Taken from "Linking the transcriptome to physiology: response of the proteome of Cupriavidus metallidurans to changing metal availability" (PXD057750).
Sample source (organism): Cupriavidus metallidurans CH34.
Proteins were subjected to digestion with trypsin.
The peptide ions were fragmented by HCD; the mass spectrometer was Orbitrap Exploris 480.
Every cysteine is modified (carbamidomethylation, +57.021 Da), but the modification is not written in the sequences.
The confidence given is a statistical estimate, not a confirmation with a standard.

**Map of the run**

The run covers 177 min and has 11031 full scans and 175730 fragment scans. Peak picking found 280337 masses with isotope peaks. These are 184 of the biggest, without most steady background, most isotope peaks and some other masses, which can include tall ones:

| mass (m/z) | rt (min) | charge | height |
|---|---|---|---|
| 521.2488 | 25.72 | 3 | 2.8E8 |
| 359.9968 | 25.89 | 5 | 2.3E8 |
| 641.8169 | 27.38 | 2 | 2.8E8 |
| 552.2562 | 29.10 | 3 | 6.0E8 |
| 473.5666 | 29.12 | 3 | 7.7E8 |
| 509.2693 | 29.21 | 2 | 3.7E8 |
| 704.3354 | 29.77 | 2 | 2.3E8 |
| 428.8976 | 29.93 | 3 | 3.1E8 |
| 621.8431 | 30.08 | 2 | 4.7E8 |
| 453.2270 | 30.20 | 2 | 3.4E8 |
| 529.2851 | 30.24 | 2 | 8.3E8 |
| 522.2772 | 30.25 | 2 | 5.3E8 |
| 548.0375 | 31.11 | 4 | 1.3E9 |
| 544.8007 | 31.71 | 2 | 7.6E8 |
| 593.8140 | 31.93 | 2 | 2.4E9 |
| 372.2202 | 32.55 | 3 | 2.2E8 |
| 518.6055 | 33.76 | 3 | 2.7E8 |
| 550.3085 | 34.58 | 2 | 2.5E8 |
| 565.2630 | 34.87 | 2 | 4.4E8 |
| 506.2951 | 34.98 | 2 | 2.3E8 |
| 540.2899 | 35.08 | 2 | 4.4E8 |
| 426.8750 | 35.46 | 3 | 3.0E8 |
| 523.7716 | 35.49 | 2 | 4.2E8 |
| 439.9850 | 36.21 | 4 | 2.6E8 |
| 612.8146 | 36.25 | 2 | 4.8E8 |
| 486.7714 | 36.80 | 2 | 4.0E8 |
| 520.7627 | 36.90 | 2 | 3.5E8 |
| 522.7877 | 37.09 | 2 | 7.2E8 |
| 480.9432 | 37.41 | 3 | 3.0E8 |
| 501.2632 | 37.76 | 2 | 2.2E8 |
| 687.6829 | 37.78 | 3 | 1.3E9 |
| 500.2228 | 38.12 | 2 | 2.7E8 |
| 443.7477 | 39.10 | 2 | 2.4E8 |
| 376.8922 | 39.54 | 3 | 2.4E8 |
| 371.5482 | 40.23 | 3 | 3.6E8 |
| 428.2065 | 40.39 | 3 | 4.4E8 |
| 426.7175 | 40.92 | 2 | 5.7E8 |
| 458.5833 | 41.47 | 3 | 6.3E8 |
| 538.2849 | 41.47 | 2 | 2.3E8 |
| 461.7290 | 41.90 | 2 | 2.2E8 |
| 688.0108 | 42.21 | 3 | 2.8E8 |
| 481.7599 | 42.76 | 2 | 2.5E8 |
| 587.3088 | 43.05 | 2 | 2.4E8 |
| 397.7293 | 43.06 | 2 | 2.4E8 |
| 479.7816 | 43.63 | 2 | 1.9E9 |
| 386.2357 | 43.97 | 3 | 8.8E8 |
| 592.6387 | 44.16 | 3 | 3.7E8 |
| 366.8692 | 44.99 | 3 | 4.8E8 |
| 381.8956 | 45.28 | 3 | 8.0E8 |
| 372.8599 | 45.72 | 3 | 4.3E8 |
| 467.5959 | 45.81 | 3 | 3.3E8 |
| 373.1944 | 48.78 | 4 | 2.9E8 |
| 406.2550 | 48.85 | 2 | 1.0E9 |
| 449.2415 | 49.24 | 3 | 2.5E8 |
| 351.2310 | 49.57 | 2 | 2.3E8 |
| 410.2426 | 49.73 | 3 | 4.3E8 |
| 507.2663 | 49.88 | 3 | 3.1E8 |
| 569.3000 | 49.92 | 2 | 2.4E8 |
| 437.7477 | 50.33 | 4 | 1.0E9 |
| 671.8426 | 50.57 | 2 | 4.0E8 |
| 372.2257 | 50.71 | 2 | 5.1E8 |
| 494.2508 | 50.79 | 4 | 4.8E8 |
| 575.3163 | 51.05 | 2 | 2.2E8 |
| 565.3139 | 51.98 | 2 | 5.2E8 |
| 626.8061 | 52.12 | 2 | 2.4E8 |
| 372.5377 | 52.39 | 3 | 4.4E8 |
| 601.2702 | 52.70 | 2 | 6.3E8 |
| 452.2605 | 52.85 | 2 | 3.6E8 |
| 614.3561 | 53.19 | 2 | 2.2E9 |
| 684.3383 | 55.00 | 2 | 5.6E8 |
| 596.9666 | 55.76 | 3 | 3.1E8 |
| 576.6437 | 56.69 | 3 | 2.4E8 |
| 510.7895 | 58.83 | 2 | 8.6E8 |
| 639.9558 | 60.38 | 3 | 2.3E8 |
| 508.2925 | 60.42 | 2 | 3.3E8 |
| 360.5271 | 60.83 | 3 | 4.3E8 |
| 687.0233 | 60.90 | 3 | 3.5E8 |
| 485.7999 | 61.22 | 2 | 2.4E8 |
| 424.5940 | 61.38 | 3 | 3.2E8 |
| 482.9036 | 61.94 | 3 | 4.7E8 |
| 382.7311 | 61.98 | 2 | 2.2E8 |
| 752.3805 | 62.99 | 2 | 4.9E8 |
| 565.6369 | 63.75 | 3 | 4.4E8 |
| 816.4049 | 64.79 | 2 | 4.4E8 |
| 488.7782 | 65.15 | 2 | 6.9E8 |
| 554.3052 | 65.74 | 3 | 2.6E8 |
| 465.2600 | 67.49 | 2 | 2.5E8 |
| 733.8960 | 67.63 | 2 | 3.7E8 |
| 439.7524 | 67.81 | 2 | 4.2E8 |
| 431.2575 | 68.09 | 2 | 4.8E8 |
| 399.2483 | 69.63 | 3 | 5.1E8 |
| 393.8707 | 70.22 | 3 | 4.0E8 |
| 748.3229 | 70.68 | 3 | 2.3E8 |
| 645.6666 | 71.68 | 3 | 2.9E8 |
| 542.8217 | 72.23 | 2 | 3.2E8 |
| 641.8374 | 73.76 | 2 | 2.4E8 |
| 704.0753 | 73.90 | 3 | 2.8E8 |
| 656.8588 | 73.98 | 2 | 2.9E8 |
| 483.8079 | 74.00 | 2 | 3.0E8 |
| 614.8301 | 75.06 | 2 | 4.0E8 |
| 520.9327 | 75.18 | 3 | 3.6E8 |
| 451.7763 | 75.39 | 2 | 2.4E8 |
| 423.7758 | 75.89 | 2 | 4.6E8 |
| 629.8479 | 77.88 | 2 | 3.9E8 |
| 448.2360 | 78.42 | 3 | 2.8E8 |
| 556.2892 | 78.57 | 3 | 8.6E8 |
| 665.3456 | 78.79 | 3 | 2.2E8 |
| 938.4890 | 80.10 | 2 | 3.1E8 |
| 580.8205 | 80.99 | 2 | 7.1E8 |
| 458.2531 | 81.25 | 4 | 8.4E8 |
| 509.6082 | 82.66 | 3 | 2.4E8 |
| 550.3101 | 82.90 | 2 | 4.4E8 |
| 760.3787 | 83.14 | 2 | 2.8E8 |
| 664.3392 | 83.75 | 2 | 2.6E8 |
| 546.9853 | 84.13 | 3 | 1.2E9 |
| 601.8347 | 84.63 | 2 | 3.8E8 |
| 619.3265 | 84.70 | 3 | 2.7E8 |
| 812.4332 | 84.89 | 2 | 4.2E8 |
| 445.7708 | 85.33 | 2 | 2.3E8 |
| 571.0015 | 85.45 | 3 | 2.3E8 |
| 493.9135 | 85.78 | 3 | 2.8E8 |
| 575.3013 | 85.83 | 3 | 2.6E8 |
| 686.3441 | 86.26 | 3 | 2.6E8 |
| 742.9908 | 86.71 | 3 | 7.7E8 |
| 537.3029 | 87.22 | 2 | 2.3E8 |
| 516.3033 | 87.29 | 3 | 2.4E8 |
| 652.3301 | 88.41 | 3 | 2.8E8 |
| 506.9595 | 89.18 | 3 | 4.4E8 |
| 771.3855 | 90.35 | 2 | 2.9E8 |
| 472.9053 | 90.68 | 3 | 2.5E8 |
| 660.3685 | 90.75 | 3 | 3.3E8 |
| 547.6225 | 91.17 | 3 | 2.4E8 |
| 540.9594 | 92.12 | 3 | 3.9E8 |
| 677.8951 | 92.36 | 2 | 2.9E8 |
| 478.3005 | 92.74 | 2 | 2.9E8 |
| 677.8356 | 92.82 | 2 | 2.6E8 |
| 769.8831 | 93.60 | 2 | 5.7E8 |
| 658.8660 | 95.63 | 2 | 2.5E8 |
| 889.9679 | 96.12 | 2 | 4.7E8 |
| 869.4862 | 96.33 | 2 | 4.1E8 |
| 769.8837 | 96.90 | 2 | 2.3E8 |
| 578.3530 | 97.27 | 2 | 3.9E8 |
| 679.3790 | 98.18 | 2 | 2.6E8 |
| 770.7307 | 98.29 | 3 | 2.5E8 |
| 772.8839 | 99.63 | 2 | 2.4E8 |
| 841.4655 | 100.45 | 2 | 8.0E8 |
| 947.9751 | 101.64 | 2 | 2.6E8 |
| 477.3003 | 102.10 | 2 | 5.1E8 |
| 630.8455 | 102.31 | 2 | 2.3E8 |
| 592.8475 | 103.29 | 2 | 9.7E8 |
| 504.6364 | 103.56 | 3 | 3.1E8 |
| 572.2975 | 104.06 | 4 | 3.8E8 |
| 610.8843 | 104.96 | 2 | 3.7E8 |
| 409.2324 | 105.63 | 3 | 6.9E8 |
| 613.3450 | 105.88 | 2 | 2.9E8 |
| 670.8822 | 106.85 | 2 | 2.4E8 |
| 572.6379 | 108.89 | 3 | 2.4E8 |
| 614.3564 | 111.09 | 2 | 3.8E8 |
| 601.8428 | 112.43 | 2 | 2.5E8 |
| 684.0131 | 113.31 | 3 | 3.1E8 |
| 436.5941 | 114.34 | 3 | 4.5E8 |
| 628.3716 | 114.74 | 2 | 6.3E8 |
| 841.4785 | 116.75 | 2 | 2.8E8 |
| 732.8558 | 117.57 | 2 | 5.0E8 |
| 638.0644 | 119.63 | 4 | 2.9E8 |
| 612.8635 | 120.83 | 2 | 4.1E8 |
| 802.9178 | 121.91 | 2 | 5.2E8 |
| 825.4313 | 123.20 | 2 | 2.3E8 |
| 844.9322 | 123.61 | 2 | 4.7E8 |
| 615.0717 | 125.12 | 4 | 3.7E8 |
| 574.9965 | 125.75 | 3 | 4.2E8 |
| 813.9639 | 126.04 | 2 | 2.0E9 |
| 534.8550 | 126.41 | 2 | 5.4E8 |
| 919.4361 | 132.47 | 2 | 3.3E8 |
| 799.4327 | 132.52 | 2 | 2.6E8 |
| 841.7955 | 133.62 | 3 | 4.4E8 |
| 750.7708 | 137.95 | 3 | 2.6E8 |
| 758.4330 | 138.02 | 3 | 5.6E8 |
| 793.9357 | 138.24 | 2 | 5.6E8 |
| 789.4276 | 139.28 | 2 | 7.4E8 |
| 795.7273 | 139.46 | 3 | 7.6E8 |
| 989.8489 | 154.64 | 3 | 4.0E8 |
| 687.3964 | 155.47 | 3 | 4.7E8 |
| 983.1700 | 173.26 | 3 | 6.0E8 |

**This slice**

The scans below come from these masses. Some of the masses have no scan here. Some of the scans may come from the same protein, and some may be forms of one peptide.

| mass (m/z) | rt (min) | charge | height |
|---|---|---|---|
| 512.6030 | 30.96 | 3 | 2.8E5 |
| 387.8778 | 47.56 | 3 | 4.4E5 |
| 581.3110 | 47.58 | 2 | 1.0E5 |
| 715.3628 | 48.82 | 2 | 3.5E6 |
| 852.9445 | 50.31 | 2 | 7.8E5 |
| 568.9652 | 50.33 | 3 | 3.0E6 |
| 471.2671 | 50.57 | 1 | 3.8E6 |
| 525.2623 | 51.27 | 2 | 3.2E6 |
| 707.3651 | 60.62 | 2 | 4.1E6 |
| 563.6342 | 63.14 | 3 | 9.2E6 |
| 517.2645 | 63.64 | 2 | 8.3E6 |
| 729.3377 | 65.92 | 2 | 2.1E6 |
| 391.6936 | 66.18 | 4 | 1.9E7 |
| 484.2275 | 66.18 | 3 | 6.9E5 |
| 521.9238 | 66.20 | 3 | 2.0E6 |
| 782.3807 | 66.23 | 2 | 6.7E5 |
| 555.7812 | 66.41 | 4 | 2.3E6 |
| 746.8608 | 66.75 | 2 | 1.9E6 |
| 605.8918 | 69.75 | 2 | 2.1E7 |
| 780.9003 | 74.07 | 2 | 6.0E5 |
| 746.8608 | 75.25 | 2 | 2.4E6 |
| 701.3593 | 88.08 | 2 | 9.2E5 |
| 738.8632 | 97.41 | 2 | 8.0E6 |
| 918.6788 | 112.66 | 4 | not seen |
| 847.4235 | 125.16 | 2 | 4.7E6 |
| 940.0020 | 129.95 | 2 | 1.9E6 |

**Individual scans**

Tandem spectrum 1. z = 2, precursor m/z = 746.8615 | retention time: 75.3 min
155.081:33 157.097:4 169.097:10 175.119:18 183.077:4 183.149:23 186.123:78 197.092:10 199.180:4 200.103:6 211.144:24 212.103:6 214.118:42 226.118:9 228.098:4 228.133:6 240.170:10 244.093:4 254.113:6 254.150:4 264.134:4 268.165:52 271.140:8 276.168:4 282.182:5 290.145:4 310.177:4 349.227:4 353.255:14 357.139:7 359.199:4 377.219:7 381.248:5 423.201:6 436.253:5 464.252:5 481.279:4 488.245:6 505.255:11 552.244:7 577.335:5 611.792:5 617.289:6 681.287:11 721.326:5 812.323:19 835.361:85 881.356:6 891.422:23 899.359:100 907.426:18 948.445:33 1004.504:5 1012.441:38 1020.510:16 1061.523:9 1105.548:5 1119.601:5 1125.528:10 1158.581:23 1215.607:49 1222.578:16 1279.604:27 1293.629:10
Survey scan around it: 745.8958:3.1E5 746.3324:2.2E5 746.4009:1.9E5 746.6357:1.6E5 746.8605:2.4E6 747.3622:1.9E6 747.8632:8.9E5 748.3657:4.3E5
Fragment assignments:
m/z 175.119: y1
m/z 276.168: y2
m/z 423.201: y3
m/z 552.244: y4
m/z 681.287: y5
m/z 812.323: y6
m/z 899.359: y7
m/z 1012.441: y8
m/z 1125.528: y9
m/z 1222.578: y10
m/z 611.792: y10^2+
m/z 1279.604: y11
m/z 214.118: b2
m/z 271.140: b3
m/z 481.279: b5
m/z 488.245: y4-64
m/z 617.289: y5-64
m/z 835.361: y7-64
m/z 881.356: y7-18
m/z 948.445: y8-64
m/z 1061.523: y9-64
m/z 1158.581: y10-64
m/z 1215.607: y11-64
m/z 197.092: b2-17
m/z 254.113: b3-17
m/z 464.252: b5-17
m/z 577.335: b6-17
m/z 186.123: a2
m/z 155.081: int(GP)
m/z 157.097: int(VG)
m/z 183.149: int(PL-28)
m/z 211.144: int(PL)
m/z 254.150: int(VGP)
m/z 268.165: int(GPL)
m/z 381.248: int(GPLI)
Interpretation: NVGPLISMEEM[+15.9949]TR
How sure: 99%
Protein: NADH-quinone oxidoreductase (nuoG, Q1LPV7)

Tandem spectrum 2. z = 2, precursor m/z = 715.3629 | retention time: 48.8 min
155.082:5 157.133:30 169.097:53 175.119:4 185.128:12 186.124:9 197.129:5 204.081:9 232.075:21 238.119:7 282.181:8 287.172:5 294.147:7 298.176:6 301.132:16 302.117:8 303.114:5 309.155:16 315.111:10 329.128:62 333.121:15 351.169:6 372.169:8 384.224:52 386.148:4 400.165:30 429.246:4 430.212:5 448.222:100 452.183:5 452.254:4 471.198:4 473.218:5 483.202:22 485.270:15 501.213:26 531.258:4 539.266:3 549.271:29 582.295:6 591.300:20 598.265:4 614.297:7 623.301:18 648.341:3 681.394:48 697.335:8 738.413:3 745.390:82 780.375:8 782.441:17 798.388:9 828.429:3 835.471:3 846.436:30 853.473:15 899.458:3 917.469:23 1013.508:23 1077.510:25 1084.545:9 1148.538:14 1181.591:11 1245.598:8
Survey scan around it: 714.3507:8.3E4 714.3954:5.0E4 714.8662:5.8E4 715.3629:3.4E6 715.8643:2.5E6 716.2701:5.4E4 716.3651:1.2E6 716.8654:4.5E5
Fragment assignments:
m/z 294.147: y2
m/z 351.169: y3
m/z 448.222: y4
m/z 549.271: y5
m/z 648.341: y6
m/z 745.390: y7
m/z 846.436: y8
m/z 917.469: y9
m/z 1077.510: y10
m/z 1148.538: y11
m/z 1245.598: y12
m/z 623.301: y12^2+
m/z 185.128: b2
m/z 282.181: b3
m/z 287.172: y3-64
m/z 384.224: y4-64
m/z 430.212: y4-18
m/z 485.270: y5-64
m/z 531.258: y5-18
m/z 681.394: y7-64
m/z 782.441: y8-64
m/z 828.429: y8-18
m/z 853.473: y9-64
m/z 899.458: y9-18
m/z 1013.508: y10-64
m/z 1084.545: y11-64
m/z 1181.591: y12-64
m/z 591.300: y12-64^2+
m/z 614.297: y12-18^2+
m/z 157.133: a2
m/z 298.176: int(TPV)
m/z 302.117: int(PGM[+15.9949])
m/z 303.114: int(ACA)
m/z 315.111: int(CAT-18)
m/z 329.128: int(PAC)
m/z 333.121: int(CAT)
m/z 400.165: int(PACA)
m/z 501.213: int(PACAT)
m/z 598.265: int(PACATP)
Interpretation: ALPACATPVTPGM[+15.9949]K
How sure: 99%
Protein: NADH-quinone oxidoreductase (nuoG, Q1LPV7)

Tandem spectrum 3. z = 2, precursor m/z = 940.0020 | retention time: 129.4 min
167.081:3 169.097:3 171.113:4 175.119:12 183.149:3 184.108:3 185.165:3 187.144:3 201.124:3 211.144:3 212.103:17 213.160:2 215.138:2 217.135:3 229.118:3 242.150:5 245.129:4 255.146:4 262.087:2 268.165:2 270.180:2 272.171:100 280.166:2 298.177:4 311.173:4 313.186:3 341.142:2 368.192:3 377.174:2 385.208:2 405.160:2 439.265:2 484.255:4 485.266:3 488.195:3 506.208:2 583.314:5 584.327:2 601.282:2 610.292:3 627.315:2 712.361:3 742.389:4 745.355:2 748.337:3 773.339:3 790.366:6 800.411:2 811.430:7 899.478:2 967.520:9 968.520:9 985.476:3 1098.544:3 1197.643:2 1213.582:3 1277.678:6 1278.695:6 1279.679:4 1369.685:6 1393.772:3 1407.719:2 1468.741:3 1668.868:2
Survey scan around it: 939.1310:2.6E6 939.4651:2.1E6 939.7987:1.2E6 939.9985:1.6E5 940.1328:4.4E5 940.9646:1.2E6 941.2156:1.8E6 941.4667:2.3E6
Fragment assignments:
m/z 175.119: y1
m/z 742.389: y6
m/z 985.476: y9
m/z 1098.544: y10
m/z 1213.582: y11
m/z 1369.685: y13
m/z 1468.741: y14
m/z 1668.868: y16
m/z 211.144: b2
m/z 298.177: b3
m/z 280.166: b3-18
m/z 183.149: a2
m/z 270.180: a3
Interpretation: LPSLVGVDLGADGYAIYR
How sure: 99%
Protein: Periplasmic chaperone PpiD (ppiD, Q1LM65)

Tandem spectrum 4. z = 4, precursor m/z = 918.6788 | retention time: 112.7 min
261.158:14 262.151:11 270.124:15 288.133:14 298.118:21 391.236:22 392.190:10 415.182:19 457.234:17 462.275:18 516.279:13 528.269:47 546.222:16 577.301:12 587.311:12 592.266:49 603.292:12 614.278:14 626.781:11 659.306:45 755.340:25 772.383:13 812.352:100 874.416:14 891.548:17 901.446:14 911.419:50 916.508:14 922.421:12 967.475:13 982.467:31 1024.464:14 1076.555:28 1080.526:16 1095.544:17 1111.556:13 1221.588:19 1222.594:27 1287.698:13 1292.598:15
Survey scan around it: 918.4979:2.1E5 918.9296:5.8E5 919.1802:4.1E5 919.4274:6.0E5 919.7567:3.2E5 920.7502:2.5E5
Fragment assignments:
m/z 262.151: y2
m/z 592.266: y6
m/z 755.340: y7
m/z 812.352: y8
m/z 911.419: y9
m/z 982.467: y10
m/z 1095.544: y11
m/z 916.508: b8
m/z 1076.555: b9
m/z 587.311: b10^2+
m/z 772.383: b13-18^2+
Interpretation: LLINHPLDCPICDQGGECQLQDLAVGYGGSESR
How sure: 90%
Protein: NADH-quinone oxidoreductase (nuoG, Q1LPV7)

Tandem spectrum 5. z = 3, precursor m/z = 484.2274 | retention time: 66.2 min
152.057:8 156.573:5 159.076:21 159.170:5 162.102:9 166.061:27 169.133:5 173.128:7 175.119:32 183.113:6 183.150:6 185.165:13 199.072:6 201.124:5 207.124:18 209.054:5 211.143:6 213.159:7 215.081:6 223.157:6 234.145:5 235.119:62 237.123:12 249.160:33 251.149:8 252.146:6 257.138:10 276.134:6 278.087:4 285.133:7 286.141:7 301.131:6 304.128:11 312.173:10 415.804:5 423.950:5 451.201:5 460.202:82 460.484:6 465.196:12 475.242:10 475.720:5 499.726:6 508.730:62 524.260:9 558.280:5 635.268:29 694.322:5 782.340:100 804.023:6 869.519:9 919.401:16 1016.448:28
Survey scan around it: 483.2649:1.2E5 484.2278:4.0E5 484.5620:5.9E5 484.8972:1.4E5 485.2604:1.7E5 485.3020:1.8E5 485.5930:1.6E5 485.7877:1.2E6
Fragment assignments:
m/z 175.119: y1
m/z 312.173: y2
m/z 475.242: y3
m/z 635.268: y4
m/z 782.340: y5
m/z 919.401: y6
m/z 460.202: y6^2+
m/z 1016.448: y7
m/z 508.730: y7^2+
m/z 159.076: b2
m/z 304.128: b3-18
m/z 183.150: int(IP-28)
m/z 207.124: int(PH-28)
m/z 211.143: int(IP)
m/z 235.119: int(PH)
m/z 257.138: int(HF-28)
m/z 285.133: int(HF)
m/z 301.131: int(YH)
Interpretation: GTYIPHFCYHR
How sure: 99%
Protein: NADH-quinone oxidoreductase (nuoG, Q1LPV7)

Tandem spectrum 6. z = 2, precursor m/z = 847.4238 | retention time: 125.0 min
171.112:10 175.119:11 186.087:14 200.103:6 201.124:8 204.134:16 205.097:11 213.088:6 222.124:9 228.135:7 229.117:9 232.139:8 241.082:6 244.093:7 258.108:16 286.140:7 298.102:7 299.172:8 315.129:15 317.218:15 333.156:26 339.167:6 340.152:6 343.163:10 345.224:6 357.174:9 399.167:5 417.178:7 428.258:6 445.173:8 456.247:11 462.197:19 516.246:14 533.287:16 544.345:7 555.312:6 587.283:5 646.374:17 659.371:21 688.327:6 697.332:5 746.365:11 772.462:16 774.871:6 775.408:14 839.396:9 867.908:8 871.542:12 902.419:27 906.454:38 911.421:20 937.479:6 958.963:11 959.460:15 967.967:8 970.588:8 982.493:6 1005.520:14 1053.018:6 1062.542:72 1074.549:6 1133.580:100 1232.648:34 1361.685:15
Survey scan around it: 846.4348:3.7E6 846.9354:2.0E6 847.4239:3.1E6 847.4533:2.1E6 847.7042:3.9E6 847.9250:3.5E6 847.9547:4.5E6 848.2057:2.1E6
Fragment assignments:
m/z 175.119: y1
m/z 232.139: y2
m/z 345.224: y3
m/z 533.287: y5
m/z 646.374: y6
m/z 775.408: y7
m/z 906.454: y8
m/z 1005.520: y9
m/z 1062.542: y10
m/z 1133.580: y11
m/z 1232.648: y12
m/z 1361.685: y13
m/z 205.097: b2
m/z 333.156: b3
m/z 462.197: b4
m/z 445.173: b4-17
m/z 171.112: int(VA)
m/z 186.087: int(GQ)
m/z 201.124: int(EV-28)
m/z 228.135: int(VAG)
m/z 229.117: int(EV)
m/z 258.108: int(QE)
m/z 315.129: int(GQE)
m/z 339.167: int(QEV-18)
m/z 357.174: int(QEV)
m/z 417.178: int(GVME)
Interpretation: FGQEVAGVMELGMLGR
How sure: 99%
Protein: NADH-quinone oxidoreductase (nuoG, Q1LPV7)

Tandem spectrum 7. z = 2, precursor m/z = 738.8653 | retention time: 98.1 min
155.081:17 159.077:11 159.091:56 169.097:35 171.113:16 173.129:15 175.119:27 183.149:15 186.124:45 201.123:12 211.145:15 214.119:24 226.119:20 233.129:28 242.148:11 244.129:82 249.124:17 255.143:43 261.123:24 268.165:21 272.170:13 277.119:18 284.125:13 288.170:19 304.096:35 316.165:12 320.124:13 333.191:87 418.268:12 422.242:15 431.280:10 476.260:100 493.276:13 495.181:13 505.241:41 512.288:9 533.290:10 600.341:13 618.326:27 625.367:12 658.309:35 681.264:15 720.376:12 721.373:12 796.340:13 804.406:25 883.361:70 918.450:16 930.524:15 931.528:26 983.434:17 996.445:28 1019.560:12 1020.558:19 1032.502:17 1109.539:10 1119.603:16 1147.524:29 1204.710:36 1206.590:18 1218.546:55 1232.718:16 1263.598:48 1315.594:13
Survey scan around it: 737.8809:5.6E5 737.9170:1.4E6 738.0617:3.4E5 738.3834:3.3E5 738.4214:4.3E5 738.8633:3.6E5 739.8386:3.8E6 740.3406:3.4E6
Compared with scan 1, the neutral mass is about 15.99 Da lighter. The peaks in common include scan 1's b2 and y1. Moved by the same mass: scan 1's y6 to 796.340, y7 to 883.361, y8 to 996.445, y9 to 1109.539, y10 to 1206.590.
Fragment assignments:
m/z 175.119: y1
m/z 796.340: y6
m/z 883.361: y7
m/z 996.445: y8
m/z 1109.539: y9
m/z 1206.590: y10
m/z 1263.598: y11
m/z 214.119: b2
m/z 186.124: a2
Interpretation: NVGPLISMEEMTR
How sure: 99%
Protein: NADH-quinone oxidoreductase (nuoG, Q1LPV7)
Looks chimeric with: YPADNNWLGDWK (2+, m/z 739.84): b2 261.123, y2 333.191, y4 505.241, y5 618.326, y6 804.406, y7 918.450, y9 1147.524

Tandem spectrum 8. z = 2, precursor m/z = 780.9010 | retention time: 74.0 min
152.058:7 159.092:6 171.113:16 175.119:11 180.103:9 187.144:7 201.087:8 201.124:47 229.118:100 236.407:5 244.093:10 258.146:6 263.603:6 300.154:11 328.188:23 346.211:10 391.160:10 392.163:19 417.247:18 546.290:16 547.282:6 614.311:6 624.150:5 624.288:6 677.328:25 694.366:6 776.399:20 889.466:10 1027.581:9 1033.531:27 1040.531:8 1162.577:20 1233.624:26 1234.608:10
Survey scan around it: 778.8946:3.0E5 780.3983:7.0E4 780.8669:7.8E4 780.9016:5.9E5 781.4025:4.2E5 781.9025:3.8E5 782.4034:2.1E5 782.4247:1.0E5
Fragment assignments:
m/z 346.211: y3
m/z 417.247: y4
m/z 546.290: y5
m/z 677.328: y6
m/z 776.399: y7
m/z 1033.531: y10
m/z 1162.577: y11
m/z 1233.624: y12
m/z 229.118: b2
m/z 328.188: b3
m/z 258.146: y2-17
m/z 201.124: a2
m/z 171.113: int(VA)
m/z 201.087: int(AE)
m/z 300.154: int(EVA)
Interpretation: VEVAEGSLVMEAAQK
How sure: 99%
Protein: NADH-quinone oxidoreductase (nuoG, Q1LPV7)

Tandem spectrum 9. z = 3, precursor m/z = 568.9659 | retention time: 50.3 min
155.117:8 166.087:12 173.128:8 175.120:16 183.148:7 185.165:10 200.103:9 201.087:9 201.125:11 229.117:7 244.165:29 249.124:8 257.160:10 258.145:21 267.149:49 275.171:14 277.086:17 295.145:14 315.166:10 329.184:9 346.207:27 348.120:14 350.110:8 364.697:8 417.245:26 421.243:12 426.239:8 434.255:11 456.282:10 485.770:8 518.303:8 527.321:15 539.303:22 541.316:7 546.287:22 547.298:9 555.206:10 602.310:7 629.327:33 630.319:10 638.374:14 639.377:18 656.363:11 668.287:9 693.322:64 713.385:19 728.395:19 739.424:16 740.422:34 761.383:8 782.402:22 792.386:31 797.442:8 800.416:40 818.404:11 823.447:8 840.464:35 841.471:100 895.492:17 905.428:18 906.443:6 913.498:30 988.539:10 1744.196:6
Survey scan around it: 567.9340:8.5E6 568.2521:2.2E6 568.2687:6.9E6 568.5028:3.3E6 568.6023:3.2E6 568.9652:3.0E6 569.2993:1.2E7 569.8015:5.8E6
Compared with scan 8, this peptide measures about 144.09 Da heavier. The peaks in common include scan 8's y3, y4 and y5.
Fragment assignments:
m/z 275.171: y2
m/z 346.207: y3
m/z 417.245: y4
m/z 546.287: y5
m/z 693.322: y6
m/z 792.386: y7
m/z 456.282: b4
m/z 527.321: b5
m/z 656.363: b6
m/z 713.385: b7
m/z 800.416: b8
m/z 913.498: b9
m/z 257.160: y2-18
m/z 258.145: y2-17
m/z 329.184: y3-17
m/z 629.327: y6-64
m/z 728.395: y7-64
m/z 841.471: y8-64
m/z 782.402: b8-18
m/z 895.492: b9-18
m/z 348.120: int(M[+15.9949]EA)
Interpretation: KVEVAEGSLVM[+15.9949]EAAQK
How sure: 99%
Protein: NADH-quinone oxidoreductase (nuoG, Q1LPV7)

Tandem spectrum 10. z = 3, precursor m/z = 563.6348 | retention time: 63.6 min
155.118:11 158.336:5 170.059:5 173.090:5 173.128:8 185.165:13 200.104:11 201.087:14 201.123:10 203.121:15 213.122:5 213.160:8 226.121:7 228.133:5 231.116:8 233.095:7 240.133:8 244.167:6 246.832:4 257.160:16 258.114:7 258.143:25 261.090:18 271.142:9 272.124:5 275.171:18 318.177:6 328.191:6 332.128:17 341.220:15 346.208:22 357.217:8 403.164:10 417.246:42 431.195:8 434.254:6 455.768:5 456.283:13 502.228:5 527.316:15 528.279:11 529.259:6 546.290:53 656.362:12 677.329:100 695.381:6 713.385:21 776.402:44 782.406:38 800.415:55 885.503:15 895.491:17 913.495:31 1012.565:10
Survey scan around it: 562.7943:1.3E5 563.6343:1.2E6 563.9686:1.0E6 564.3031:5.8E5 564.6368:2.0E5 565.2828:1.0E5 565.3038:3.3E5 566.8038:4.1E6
Against scan 9, this peptide measures about 15.99 Da lighter. The peaks in common include scan 9's b6, b7, b8, b9, y2, y3, y4 and y5. Moved by the same mass: that scan's y6 to 677.329, y7 to 776.402.
Fragment assignments:
m/z 275.171: y2
m/z 346.208: y3
m/z 417.246: y4
m/z 546.290: y5
m/z 677.329: y6
m/z 776.402: y7
m/z 357.217: b3
m/z 456.283: b4
m/z 527.316: b5
m/z 656.362: b6
m/z 713.385: b7
m/z 800.415: b8
m/z 913.495: b9
m/z 1012.565: b10
m/z 257.160: y2-18
m/z 258.143: y2-17
m/z 528.279: y5-18
m/z 529.259: y5-17
m/z 695.381: b7-18
m/z 782.406: b8-18
m/z 895.491: b9-18
m/z 885.503: a9
m/z 173.128: int(SL-28)
m/z 185.165: int(LV-28)
m/z 200.104: int(AQ)
m/z 201.087: int(AE)
m/z 201.123: int(SL)
m/z 203.121: int(VM-28)
m/z 213.160: int(LV)
m/z 231.116: int(VM)
m/z 233.095: int(ME-28)
m/z 261.090: int(ME)
m/z 271.142: int(AAQ)
m/z 272.124: int(EAA)
m/z 332.128: int(MEA)
m/z 403.164: int(MEAA)
m/z 431.195: int(VMEA)
Interpretation: KVEVAEGSLVMEAAQK
How sure: 99%
Protein: NADH-quinone oxidoreductase (nuoG, Q1LPV7)

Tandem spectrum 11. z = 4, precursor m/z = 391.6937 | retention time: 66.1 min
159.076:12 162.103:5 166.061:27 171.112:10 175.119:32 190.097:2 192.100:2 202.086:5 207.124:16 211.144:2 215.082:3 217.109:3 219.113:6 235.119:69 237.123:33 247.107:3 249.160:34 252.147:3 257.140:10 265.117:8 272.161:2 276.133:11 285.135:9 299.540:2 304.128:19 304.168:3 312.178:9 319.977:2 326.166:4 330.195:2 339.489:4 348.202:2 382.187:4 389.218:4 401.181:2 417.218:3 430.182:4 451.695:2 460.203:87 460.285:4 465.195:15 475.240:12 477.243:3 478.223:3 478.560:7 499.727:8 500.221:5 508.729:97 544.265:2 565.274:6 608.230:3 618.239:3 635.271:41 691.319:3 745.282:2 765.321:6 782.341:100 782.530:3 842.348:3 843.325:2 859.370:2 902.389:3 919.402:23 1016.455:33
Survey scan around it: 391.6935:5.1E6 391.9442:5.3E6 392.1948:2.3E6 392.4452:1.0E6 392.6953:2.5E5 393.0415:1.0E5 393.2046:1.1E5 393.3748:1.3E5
Relative to scan 5, this peptide measures about 113.09 Da heavier. The two peak together, so the shorter may have broken off the longer in the ion source. The peaks in common include scan 5's y2, y3, y4, y5, y6, y6^2+, y7 and y7^2+. Moved by the same mass: scan 5's b2 to 272.161 (b3 here).
Fragment assignments:
m/z 175.119: y1
m/z 312.178: y2
m/z 475.240: y3
m/z 635.271: y4
m/z 782.341: y5
m/z 919.402: y6
m/z 460.203: y6^2+
m/z 1016.455: y7
m/z 508.729: y7^2+
m/z 339.489: y7^3+
m/z 565.274: y8^2+
m/z 171.112: b2
m/z 272.161: b3
m/z 618.239: y4-17
m/z 765.321: y5-17
m/z 451.695: y6-17^2+
m/z 500.221: y7-17^2+
m/z 417.218: b4-18
m/z 159.076: int(GT)
m/z 207.124: int(PH-28)
m/z 211.144: int(IP)
m/z 235.119: int(PH)
m/z 237.123: int(TY-28)
m/z 247.107: int(TY-18)
m/z 257.140: int(HF-28)
m/z 265.117: int(TY)
m/z 285.135: int(HF)
m/z 348.202: int(IPH)
m/z 382.187: int(PHF)
m/z 608.230: int(HFCY)
Interpretation: LGTYIPHFCYHR
How sure: 99%
Protein: NADH-quinone oxidoreductase (nuoG, Q1LPV7)

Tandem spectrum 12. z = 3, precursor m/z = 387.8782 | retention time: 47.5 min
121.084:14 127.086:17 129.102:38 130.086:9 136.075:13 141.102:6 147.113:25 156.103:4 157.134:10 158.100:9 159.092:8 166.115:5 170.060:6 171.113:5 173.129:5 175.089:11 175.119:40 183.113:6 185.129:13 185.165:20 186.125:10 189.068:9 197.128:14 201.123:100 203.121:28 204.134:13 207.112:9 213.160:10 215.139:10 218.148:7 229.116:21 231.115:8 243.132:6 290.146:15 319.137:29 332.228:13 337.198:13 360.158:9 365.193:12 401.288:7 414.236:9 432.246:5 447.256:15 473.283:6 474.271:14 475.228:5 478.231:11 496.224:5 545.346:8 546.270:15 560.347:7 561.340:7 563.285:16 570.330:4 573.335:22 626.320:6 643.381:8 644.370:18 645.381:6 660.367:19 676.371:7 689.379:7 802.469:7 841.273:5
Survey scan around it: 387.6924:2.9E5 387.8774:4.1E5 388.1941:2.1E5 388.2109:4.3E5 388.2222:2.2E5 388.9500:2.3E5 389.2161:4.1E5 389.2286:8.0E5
Fragment assignments:
m/z 147.113: y1
m/z 332.228: y3
m/z 447.256: y4
m/z 560.347: y5
m/z 689.379: y6
m/z 802.469: y7
m/z 231.115: b2
m/z 360.158: b3
m/z 129.102: y1-18
m/z 130.086: y1-17
m/z 203.121: a2
Interpretation: MVELEIDGKK
How sure: 99%
Protein: NADH-quinone oxidoreductase (nuoG, Q1LPV7)

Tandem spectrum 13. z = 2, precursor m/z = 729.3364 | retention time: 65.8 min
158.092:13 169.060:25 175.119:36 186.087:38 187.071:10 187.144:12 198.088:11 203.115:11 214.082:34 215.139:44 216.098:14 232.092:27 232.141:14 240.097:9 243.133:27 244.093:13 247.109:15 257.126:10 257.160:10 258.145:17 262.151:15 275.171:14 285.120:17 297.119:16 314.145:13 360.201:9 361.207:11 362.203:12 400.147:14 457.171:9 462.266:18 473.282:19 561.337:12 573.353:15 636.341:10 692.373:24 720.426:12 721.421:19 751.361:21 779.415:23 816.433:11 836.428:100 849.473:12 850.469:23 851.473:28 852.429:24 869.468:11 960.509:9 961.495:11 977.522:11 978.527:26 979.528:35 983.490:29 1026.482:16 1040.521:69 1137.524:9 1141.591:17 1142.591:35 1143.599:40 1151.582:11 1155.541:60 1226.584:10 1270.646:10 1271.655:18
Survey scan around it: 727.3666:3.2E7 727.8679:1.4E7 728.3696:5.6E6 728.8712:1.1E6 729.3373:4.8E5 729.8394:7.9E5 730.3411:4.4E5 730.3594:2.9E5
Fragment assignments:
m/z 175.119: y1
m/z 262.151: y2
m/z 462.266: y4
m/z 561.337: y5
m/z 692.373: y6
m/z 779.415: y7
m/z 836.428: y8
m/z 983.490: y9
m/z 1040.521: y10
m/z 1155.541: y11
m/z 1226.584: y12
m/z 232.092: b3
m/z 158.092: y1-17
m/z 1137.524: y11-18
m/z 214.082: b3-18
m/z 285.120: b4-18
m/z 400.147: b5-18
m/z 457.171: b6-18
m/z 198.088: int(GSA-18)
m/z 216.098: int(GSA)
m/z 244.093: int(ADG)
Interpretation: SGSADGFGSMVTVSR
How sure: 99%
Protein: Periplasmic chaperone PpiD (ppiD, Q1LM65)

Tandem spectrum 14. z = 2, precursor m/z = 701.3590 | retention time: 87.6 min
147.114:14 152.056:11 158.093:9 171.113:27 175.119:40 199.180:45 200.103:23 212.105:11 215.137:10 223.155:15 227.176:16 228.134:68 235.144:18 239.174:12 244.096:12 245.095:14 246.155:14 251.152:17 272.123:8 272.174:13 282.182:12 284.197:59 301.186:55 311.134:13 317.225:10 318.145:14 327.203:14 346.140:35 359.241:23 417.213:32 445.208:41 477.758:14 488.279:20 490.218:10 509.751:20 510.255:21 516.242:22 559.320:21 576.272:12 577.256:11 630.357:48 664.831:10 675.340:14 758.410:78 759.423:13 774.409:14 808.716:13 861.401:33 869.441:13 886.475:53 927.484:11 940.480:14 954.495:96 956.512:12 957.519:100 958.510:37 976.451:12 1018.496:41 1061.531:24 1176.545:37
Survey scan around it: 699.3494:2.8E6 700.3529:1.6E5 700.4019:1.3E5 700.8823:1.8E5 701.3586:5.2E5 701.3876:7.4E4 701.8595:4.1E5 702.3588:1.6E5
Fragment assignments:
m/z 175.119: y1
m/z 246.155: y2
m/z 359.241: y3
m/z 488.279: y4
m/z 559.320: y5
m/z 630.357: y6
m/z 758.410: y7
m/z 886.475: y8
m/z 957.519: y9
m/z 346.140: b3
m/z 445.208: b4
m/z 516.242: b5
m/z 158.093: y1-17
m/z 869.441: y8-17
m/z 940.480: y9-17
m/z 318.145: a3
m/z 417.213: a4
m/z 272.123: int(AAE)
Interpretation: [-17.0265]-QAYVAQQAAELAR
How sure: 99%
Protein: Periplasmic chaperone PpiD (ppiD, Q1LM65)

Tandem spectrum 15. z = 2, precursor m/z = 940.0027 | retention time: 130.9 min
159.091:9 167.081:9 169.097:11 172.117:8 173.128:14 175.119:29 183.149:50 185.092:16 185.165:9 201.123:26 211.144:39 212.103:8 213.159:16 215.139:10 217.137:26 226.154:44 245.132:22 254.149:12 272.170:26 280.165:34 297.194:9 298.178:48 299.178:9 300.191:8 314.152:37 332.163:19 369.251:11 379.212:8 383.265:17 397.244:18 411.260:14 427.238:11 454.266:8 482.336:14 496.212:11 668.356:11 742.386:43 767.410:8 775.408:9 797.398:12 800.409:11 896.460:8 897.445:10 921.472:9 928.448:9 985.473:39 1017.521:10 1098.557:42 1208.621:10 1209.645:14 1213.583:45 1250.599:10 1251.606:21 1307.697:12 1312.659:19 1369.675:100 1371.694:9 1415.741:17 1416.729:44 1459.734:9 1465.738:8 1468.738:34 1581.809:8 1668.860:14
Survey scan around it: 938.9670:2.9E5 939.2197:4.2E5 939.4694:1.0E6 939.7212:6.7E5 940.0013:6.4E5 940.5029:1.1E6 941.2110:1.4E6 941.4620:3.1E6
The same precursor as scan 3, but 2 min later. Recurring here: that scan's y1, y6, y9, y10, y11, y13, y14 and y16.
Fragment assignments:
m/z 175.119: y1
m/z 742.386: y6
m/z 928.448: y8
m/z 985.473: y9
m/z 1098.557: y10
m/z 1213.583: y11
m/z 1312.659: y12
m/z 1369.675: y13
m/z 1468.738: y14
m/z 1581.809: y15
m/z 1668.860: y16
m/z 211.144: b2
m/z 298.178: b3
m/z 411.260: b4
m/z 280.165: b3-18
m/z 183.149: a2
m/z 383.265: a4
m/z 167.081: int(PS-18)
m/z 173.128: int(SL-28)
m/z 185.092: int(PS)
m/z 185.165: int(LV-28)
m/z 201.123: int(SL)
m/z 213.159: int(LV)
m/z 300.191: int(SLV)
m/z 369.251: int(LVGV)
m/z 397.244: int(PSLV)
m/z 454.266: int(PSLVG)
Interpretation: LPSLVGVDLGADGYAIYR
How sure: 99%
Protein: Periplasmic chaperone PpiD (ppiD, Q1LM65)

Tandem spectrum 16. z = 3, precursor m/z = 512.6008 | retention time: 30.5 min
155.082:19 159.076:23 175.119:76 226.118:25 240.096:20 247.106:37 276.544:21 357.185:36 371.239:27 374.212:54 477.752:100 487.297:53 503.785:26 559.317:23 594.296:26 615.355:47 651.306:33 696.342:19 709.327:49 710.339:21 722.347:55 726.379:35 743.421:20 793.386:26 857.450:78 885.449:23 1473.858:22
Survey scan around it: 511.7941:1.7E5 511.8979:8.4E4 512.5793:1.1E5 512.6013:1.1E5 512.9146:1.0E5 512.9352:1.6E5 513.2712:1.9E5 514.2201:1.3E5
Fragment assignments:
m/z 175.119: y1
m/z 374.212: y3
m/z 487.297: y4
m/z 615.355: y5
m/z 743.421: y6
m/z 226.118: b4^2+
m/z 651.306: b6
m/z 722.347: b7
m/z 793.386: b8
m/z 357.185: y3-17
m/z 726.379: y6-17
Interpretation: IEHAEAAAQQLQAR
How sure: 99%
Protein: EF-hand domain-containing protein (Rmet_3880, Q1LGH8)

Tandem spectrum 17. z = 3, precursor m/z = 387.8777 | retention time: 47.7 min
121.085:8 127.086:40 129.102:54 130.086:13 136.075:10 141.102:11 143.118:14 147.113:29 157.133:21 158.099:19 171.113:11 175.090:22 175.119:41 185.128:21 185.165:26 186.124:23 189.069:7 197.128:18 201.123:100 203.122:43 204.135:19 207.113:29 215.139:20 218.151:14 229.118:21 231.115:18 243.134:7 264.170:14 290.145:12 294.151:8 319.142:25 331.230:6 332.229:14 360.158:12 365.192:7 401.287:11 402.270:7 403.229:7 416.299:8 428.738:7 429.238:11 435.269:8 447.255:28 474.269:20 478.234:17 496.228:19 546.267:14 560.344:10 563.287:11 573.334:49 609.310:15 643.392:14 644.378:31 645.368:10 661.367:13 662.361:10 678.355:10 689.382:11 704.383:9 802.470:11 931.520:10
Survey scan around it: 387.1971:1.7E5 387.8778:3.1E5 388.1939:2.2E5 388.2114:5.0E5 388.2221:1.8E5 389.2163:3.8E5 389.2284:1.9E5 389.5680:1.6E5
Same precursor as scan 12 and at about the same time. Shared peaks include that scan's b2, b3, y1, y3, y4, y5, y6 and y7.
Fragment assignments:
m/z 147.113: y1
m/z 332.229: y3
m/z 447.255: y4
m/z 560.344: y5
m/z 689.382: y6
m/z 802.470: y7
m/z 931.520: y8
m/z 231.115: b2
m/z 360.158: b3
m/z 129.102: y1-18
m/z 130.086: y1-17
m/z 203.122: a2
Interpretation: MVELEIDGKK
How sure: 99%
Protein: NADH-quinone oxidoreductase (nuoG, Q1LPV7)

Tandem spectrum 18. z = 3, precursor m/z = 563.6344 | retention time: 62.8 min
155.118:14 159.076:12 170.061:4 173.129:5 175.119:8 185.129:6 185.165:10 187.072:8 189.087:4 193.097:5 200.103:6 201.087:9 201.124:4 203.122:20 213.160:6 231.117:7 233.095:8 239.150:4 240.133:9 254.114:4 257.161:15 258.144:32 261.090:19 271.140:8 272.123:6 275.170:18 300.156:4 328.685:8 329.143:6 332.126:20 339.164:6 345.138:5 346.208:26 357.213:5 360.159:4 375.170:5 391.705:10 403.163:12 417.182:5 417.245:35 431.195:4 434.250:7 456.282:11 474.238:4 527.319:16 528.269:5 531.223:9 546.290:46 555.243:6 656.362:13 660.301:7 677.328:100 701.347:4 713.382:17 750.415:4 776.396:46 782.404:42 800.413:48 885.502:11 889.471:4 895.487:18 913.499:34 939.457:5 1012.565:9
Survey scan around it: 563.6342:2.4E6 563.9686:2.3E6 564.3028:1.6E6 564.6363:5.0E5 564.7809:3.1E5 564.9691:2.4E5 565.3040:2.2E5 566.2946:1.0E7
The same precursor as scan 10. Recurring here: scan 10's b9, b10, y2, y3, y4, y5, y6 and y7.
Fragment assignments:
m/z 275.170: y2
m/z 346.208: y3
m/z 417.245: y4
m/z 546.290: y5
m/z 677.328: y6
m/z 339.164: y6^2+
m/z 776.396: y7
m/z 357.213: b3
m/z 456.282: b4
m/z 527.319: b5
m/z 656.362: b6
m/z 328.685: b6^2+
m/z 713.382: b7
m/z 800.413: b8
m/z 913.499: b9
m/z 1012.565: b10
m/z 257.161: y2-18
m/z 258.144: y2-17
m/z 660.301: y6-17
m/z 782.404: b8-18
m/z 391.705: b8-18^2+
m/z 895.487: b9-18
m/z 885.502: a9
m/z 159.076: int(EG-28)
m/z 173.129: int(SL-28)
m/z 185.165: int(LV-28)
m/z 187.072: int(EG)
m/z 200.103: int(AQ)
m/z 201.087: int(AE)
m/z 201.124: int(SL)
m/z 203.122: int(VM-28)
m/z 213.160: int(LV)
m/z 231.117: int(VM)
m/z 233.095: int(ME-28)
m/z 254.114: int(EAA-18)
m/z 261.090: int(ME)
m/z 271.140: int(AAQ)
m/z 272.123: int(EAA)
m/z 300.156: int(EVA)
m/z 332.126: int(MEA)
m/z 345.138: int(AEGS)
m/z 360.159: int(VME)
m/z 403.163: int(MEAA)
m/z 431.195: int(VMEA)
Interpretation: KVEVAEGSLVMEAAQK
How sure: 99%
Protein: NADH-quinone oxidoreductase (nuoG, Q1LPV7)

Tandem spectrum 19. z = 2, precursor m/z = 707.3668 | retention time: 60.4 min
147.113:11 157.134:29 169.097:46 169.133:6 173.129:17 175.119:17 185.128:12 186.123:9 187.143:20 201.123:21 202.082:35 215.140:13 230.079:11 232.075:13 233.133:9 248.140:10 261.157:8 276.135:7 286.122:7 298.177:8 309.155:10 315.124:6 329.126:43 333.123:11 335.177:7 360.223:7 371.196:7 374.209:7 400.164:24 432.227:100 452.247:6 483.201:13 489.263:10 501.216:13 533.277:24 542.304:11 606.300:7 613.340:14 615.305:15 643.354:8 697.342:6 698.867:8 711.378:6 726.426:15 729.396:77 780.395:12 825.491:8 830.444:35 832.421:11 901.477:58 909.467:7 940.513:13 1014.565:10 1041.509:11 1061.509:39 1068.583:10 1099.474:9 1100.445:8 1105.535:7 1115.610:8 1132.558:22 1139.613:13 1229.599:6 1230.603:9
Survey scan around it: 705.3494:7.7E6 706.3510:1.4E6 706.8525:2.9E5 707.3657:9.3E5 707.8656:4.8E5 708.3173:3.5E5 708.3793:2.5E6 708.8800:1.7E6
Relative to scan 2, this peptide measures about 15.99 Da lighter. Shared peaks include scan 2's b2. Moved by the same mass: scan 2's y3 to 335.177, y4 to 432.227, y5 to 533.277, y7 to 729.396, y8 to 830.444.
Fragment assignments:
m/z 147.113: y1
m/z 335.177: y3
m/z 432.227: y4
m/z 533.277: y5
m/z 729.396: y7
m/z 830.444: y8
m/z 901.477: y9
m/z 1061.509: y10
m/z 1132.558: y11
m/z 1229.599: y12
m/z 615.305: y12^2+
m/z 185.128: b2
m/z 711.378: y7-18
m/z 606.300: y12-18^2+
m/z 157.134: a2
m/z 169.097: int(PA)
m/z 173.129: int(VT-28)
m/z 201.123: int(VT)
m/z 232.075: int(AC)
m/z 286.122: int(PGM)
m/z 298.177: int(TPV)
m/z 329.126: int(PAC)
m/z 333.123: int(CAT)
m/z 400.164: int(PACA)
m/z 452.247: int(PVTPG)
m/z 501.216: int(PACAT)
m/z 1230.603: y12 13C
Interpretation: ALPACATPVTPGMK
How sure: 99%
Protein: NADH-quinone oxidoreductase (nuoG, Q1LPV7)
Looks chimeric with: QFAQDVIAPQAAR (2+, m/z 707.88): y1 175.119, b2 276.135, y5 542.304, y6 613.340, y7 726.426, y8 825.491, y10 1068.583, y11 1139.613

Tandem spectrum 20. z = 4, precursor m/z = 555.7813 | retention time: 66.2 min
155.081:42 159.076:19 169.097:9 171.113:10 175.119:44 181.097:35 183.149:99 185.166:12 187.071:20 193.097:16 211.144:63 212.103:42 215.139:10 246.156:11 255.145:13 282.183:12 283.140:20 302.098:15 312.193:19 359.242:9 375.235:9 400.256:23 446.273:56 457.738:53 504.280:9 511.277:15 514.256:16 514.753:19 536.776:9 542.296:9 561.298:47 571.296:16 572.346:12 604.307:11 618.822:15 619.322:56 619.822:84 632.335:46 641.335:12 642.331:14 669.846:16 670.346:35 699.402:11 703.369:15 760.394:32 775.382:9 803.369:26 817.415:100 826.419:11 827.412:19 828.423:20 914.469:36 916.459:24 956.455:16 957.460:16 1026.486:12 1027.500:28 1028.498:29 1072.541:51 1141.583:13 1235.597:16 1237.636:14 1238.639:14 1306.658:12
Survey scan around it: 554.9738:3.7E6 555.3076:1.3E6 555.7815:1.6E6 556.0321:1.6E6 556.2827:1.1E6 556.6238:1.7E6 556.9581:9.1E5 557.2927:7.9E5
Fragment assignments:
m/z 1237.636: y11
m/z 619.322: y11^2+
m/z 669.846: y12^2+
m/z 282.183: b3
m/z 1028.498: b20-17^2+
m/z 619.822: y11^2+ 13C
m/z 670.346: y12^2+ 13C
m/z 1238.639: y11 13C
Interpretation: ALPACATPVTPGMKVFTNSEK at M+1
How sure: 30%
Protein: NADH-quinone oxidoreductase (nuoG, Q1LPV7), if the peptide is right

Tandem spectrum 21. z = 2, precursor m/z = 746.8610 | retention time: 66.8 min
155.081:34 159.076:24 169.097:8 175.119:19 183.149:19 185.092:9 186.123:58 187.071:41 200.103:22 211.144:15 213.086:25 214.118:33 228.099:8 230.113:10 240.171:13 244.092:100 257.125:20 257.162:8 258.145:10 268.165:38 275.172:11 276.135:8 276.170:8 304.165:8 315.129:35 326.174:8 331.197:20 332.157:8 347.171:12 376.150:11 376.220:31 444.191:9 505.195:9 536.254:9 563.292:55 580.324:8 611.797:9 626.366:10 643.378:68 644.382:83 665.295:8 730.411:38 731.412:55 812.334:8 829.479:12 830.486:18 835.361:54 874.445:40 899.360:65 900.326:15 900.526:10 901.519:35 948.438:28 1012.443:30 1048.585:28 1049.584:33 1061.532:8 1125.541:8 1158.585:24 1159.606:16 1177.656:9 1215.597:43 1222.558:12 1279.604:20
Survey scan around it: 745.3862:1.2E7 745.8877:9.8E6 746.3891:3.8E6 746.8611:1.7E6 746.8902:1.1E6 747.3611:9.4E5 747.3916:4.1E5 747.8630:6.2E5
Same precursor as scan 1, but 9 min earlier. A modification may sit on another residue here, which would move the fragments between the two sites. Recurring here: scan 1's y2, y6, y7, y8, y9, y10, y10^2+ and y11.
Fragment assignments:
m/z 175.119: y1
m/z 276.170: y2
m/z 536.254: y4
m/z 665.295: y5
m/z 812.334: y6
m/z 899.360: y7
m/z 1012.443: y8
m/z 1125.541: y9
m/z 1222.558: y10
m/z 611.797: y10^2+
m/z 1279.604: y11
m/z 214.118: b2
m/z 835.361: y7-64
m/z 1061.532: y9-64
m/z 1158.585: y10-64
m/z 186.123: a2
Interpretation: NVGPLISM[+15.9949]EEMTR
How sure: 98%
Protein: NADH-quinone oxidoreductase (nuoG, Q1LPV7)

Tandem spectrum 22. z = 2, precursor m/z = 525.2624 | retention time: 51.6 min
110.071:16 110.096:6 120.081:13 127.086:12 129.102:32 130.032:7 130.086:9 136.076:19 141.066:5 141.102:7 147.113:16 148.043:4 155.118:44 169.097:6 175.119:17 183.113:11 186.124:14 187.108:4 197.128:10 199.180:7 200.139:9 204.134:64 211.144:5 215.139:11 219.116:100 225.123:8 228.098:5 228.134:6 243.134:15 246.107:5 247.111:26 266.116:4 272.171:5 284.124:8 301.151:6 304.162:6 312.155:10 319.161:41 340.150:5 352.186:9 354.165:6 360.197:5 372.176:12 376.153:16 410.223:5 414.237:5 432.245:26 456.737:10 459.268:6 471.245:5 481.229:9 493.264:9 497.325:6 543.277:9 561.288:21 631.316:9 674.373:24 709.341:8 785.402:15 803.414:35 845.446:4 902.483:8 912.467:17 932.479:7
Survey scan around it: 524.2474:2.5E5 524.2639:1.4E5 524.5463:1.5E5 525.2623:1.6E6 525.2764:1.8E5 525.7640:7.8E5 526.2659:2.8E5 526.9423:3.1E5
Fragment assignments:
m/z 147.113: y1
m/z 204.134: y2
m/z 319.161: y3
m/z 432.245: y4
m/z 561.288: y5
m/z 674.373: y6
m/z 803.414: y7
m/z 902.483: y8
m/z 247.111: b2
m/z 376.153: b3
m/z 129.102: y1-18
m/z 130.086: y1-17
m/z 186.124: y2-18
m/z 187.108: y2-17
m/z 301.151: y3-18
m/z 414.237: y4-18
m/z 543.277: y5-18
m/z 785.402: y7-18
m/z 183.113: b2-64
m/z 312.155: b3-64
m/z 219.116: a2
m/z 493.264: precursor-64^2+
m/z 215.139: int(EL-28)
m/z 225.123: int(EL-18)
m/z 243.134: int(EL)
m/z 354.165: int(ELE-18)
m/z 372.176: int(ELE)
m/z 471.245: int(VELE)
Interpretation: M[+15.9949]VELEIDGK
How sure: 99%
Protein: NADH-quinone oxidoreductase (nuoG, Q1LPV7)

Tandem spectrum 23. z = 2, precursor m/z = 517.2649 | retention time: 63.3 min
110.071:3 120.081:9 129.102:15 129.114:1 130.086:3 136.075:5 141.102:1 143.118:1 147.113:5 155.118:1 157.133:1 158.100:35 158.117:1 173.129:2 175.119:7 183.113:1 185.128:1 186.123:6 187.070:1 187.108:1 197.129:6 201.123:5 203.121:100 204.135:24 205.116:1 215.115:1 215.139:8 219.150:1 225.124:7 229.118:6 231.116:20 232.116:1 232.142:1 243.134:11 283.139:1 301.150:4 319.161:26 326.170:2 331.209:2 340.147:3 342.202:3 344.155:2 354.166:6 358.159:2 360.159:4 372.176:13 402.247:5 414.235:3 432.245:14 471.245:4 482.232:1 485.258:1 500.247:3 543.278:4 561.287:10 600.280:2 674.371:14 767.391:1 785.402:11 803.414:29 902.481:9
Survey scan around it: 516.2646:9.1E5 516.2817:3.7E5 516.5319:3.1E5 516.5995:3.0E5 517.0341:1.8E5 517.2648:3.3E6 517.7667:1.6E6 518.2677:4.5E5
Relative to scan 22, this peptide measures about 15.99 Da lighter. Shared peaks include that scan's y1, y2, y3, y4, y5, y6, y7 and y8. Shifted by that mass: scan 22's b2 to 231.116, b3 to 360.159.
Fragment assignments:
m/z 147.113: y1
m/z 204.135: y2
m/z 319.161: y3
m/z 432.245: y4
m/z 561.287: y5
m/z 674.371: y6
m/z 803.414: y7
m/z 902.481: y8
m/z 231.116: b2
m/z 360.159: b3
m/z 129.102: y1-18
m/z 130.086: y1-17
m/z 186.123: y2-18
m/z 187.108: y2-17
m/z 301.150: y3-18
m/z 414.235: y4-18
m/z 543.278: y5-18
m/z 785.402: y7-18
m/z 203.121: a2
m/z 201.123: int(VE-28)
m/z 215.139: int(EL-28)
m/z 225.124: int(EL-18)
m/z 229.118: int(VE)
m/z 243.134: int(EL)
m/z 340.147: int(EID-18)
m/z 342.202: int(VEL)
m/z 354.166: int(ELE-18)
m/z 358.159: int(EID)
m/z 372.176: int(ELE)
m/z 471.245: int(VELE)
m/z 485.258: int(ELEI)
Interpretation: MVELEIDGK
How sure: 99%
Protein: NADH-quinone oxidoreductase (nuoG, Q1LPV7)

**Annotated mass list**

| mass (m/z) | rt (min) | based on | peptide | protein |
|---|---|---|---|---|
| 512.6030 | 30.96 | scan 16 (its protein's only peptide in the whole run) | IEHAEAAAQQLQAR | EF-hand domain-containing protein (Q1LGH8) (rests on one peptide) |
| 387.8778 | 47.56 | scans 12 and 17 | MVELEIDGKK | nuoG |
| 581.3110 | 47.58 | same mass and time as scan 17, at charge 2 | MVELEIDGKK | nuoG |
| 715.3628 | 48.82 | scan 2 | ALPACATPVTPGM[+15.9949]K | nuoG |
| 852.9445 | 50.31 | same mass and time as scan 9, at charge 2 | KVEVAEGSLVM[+15.9949]EAAQK | nuoG |
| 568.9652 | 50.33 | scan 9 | KVEVAEGSLVM[+15.9949]EAAQK | nuoG |
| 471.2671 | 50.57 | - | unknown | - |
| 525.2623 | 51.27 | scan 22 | M[+15.9949]VELEIDGK | nuoG |
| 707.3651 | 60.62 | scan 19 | ALPACATPVTPGMK | nuoG |
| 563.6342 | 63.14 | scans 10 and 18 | KVEVAEGSLVMEAAQK | nuoG |
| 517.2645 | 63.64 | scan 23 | MVELEIDGK | nuoG |
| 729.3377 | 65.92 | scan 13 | SGSADGFGSMVTVSR | ppiD |
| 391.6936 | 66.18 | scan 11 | LGTYIPHFCYHR | nuoG |
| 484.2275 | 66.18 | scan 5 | GTYIPHFCYHR | nuoG |
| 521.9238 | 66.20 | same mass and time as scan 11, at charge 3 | LGTYIPHFCYHR | nuoG |
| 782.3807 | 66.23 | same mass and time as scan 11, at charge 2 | LGTYIPHFCYHR | nuoG |
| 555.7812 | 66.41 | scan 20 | ALPACATPVTPGMKVFTNSEK at M+1 (only a guess) | nuoG, if the peptide is right |
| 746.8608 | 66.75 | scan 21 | NVGPLISM[+15.9949]EEMTR | nuoG |
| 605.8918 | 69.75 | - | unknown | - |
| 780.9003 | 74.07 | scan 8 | VEVAEGSLVMEAAQK | nuoG |
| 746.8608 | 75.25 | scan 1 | NVGPLISMEEM[+15.9949]TR | nuoG |
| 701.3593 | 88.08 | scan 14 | [-17.0265]-QAYVAQQAAELAR | ppiD |
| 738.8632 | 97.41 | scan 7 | NVGPLISMEEMTR | nuoG |
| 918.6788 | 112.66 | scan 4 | LLINHPLDCPICDQGGECQLQDLAVGYGGSESR | nuoG |
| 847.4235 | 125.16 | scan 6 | FGQEVAGVMELGMLGR | nuoG |
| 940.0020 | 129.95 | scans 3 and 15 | LPSLVGVDLGADGYAIYR | ppiD |

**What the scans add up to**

- Scans 1, 2, 4, 5, 6, 7, 8, 9, 10, 11, 12, 17, 18, 19, 21, 22 and 23: 10 peptides of NADH-quinone oxidoreductase (nuoG, Q1LPV7). These scans cover residues 1-37, 58-71, 90-122, 134-146 and 156-171 of its 790 residues. Scan 20 may belong here too.
- Scans 3, 13, 14 and 15: 3 peptides of Periplasmic chaperone PpiD (ppiD, Q1LM65). These scans cover residues 506-518, 531-545 and 567-584 of its 647 residues.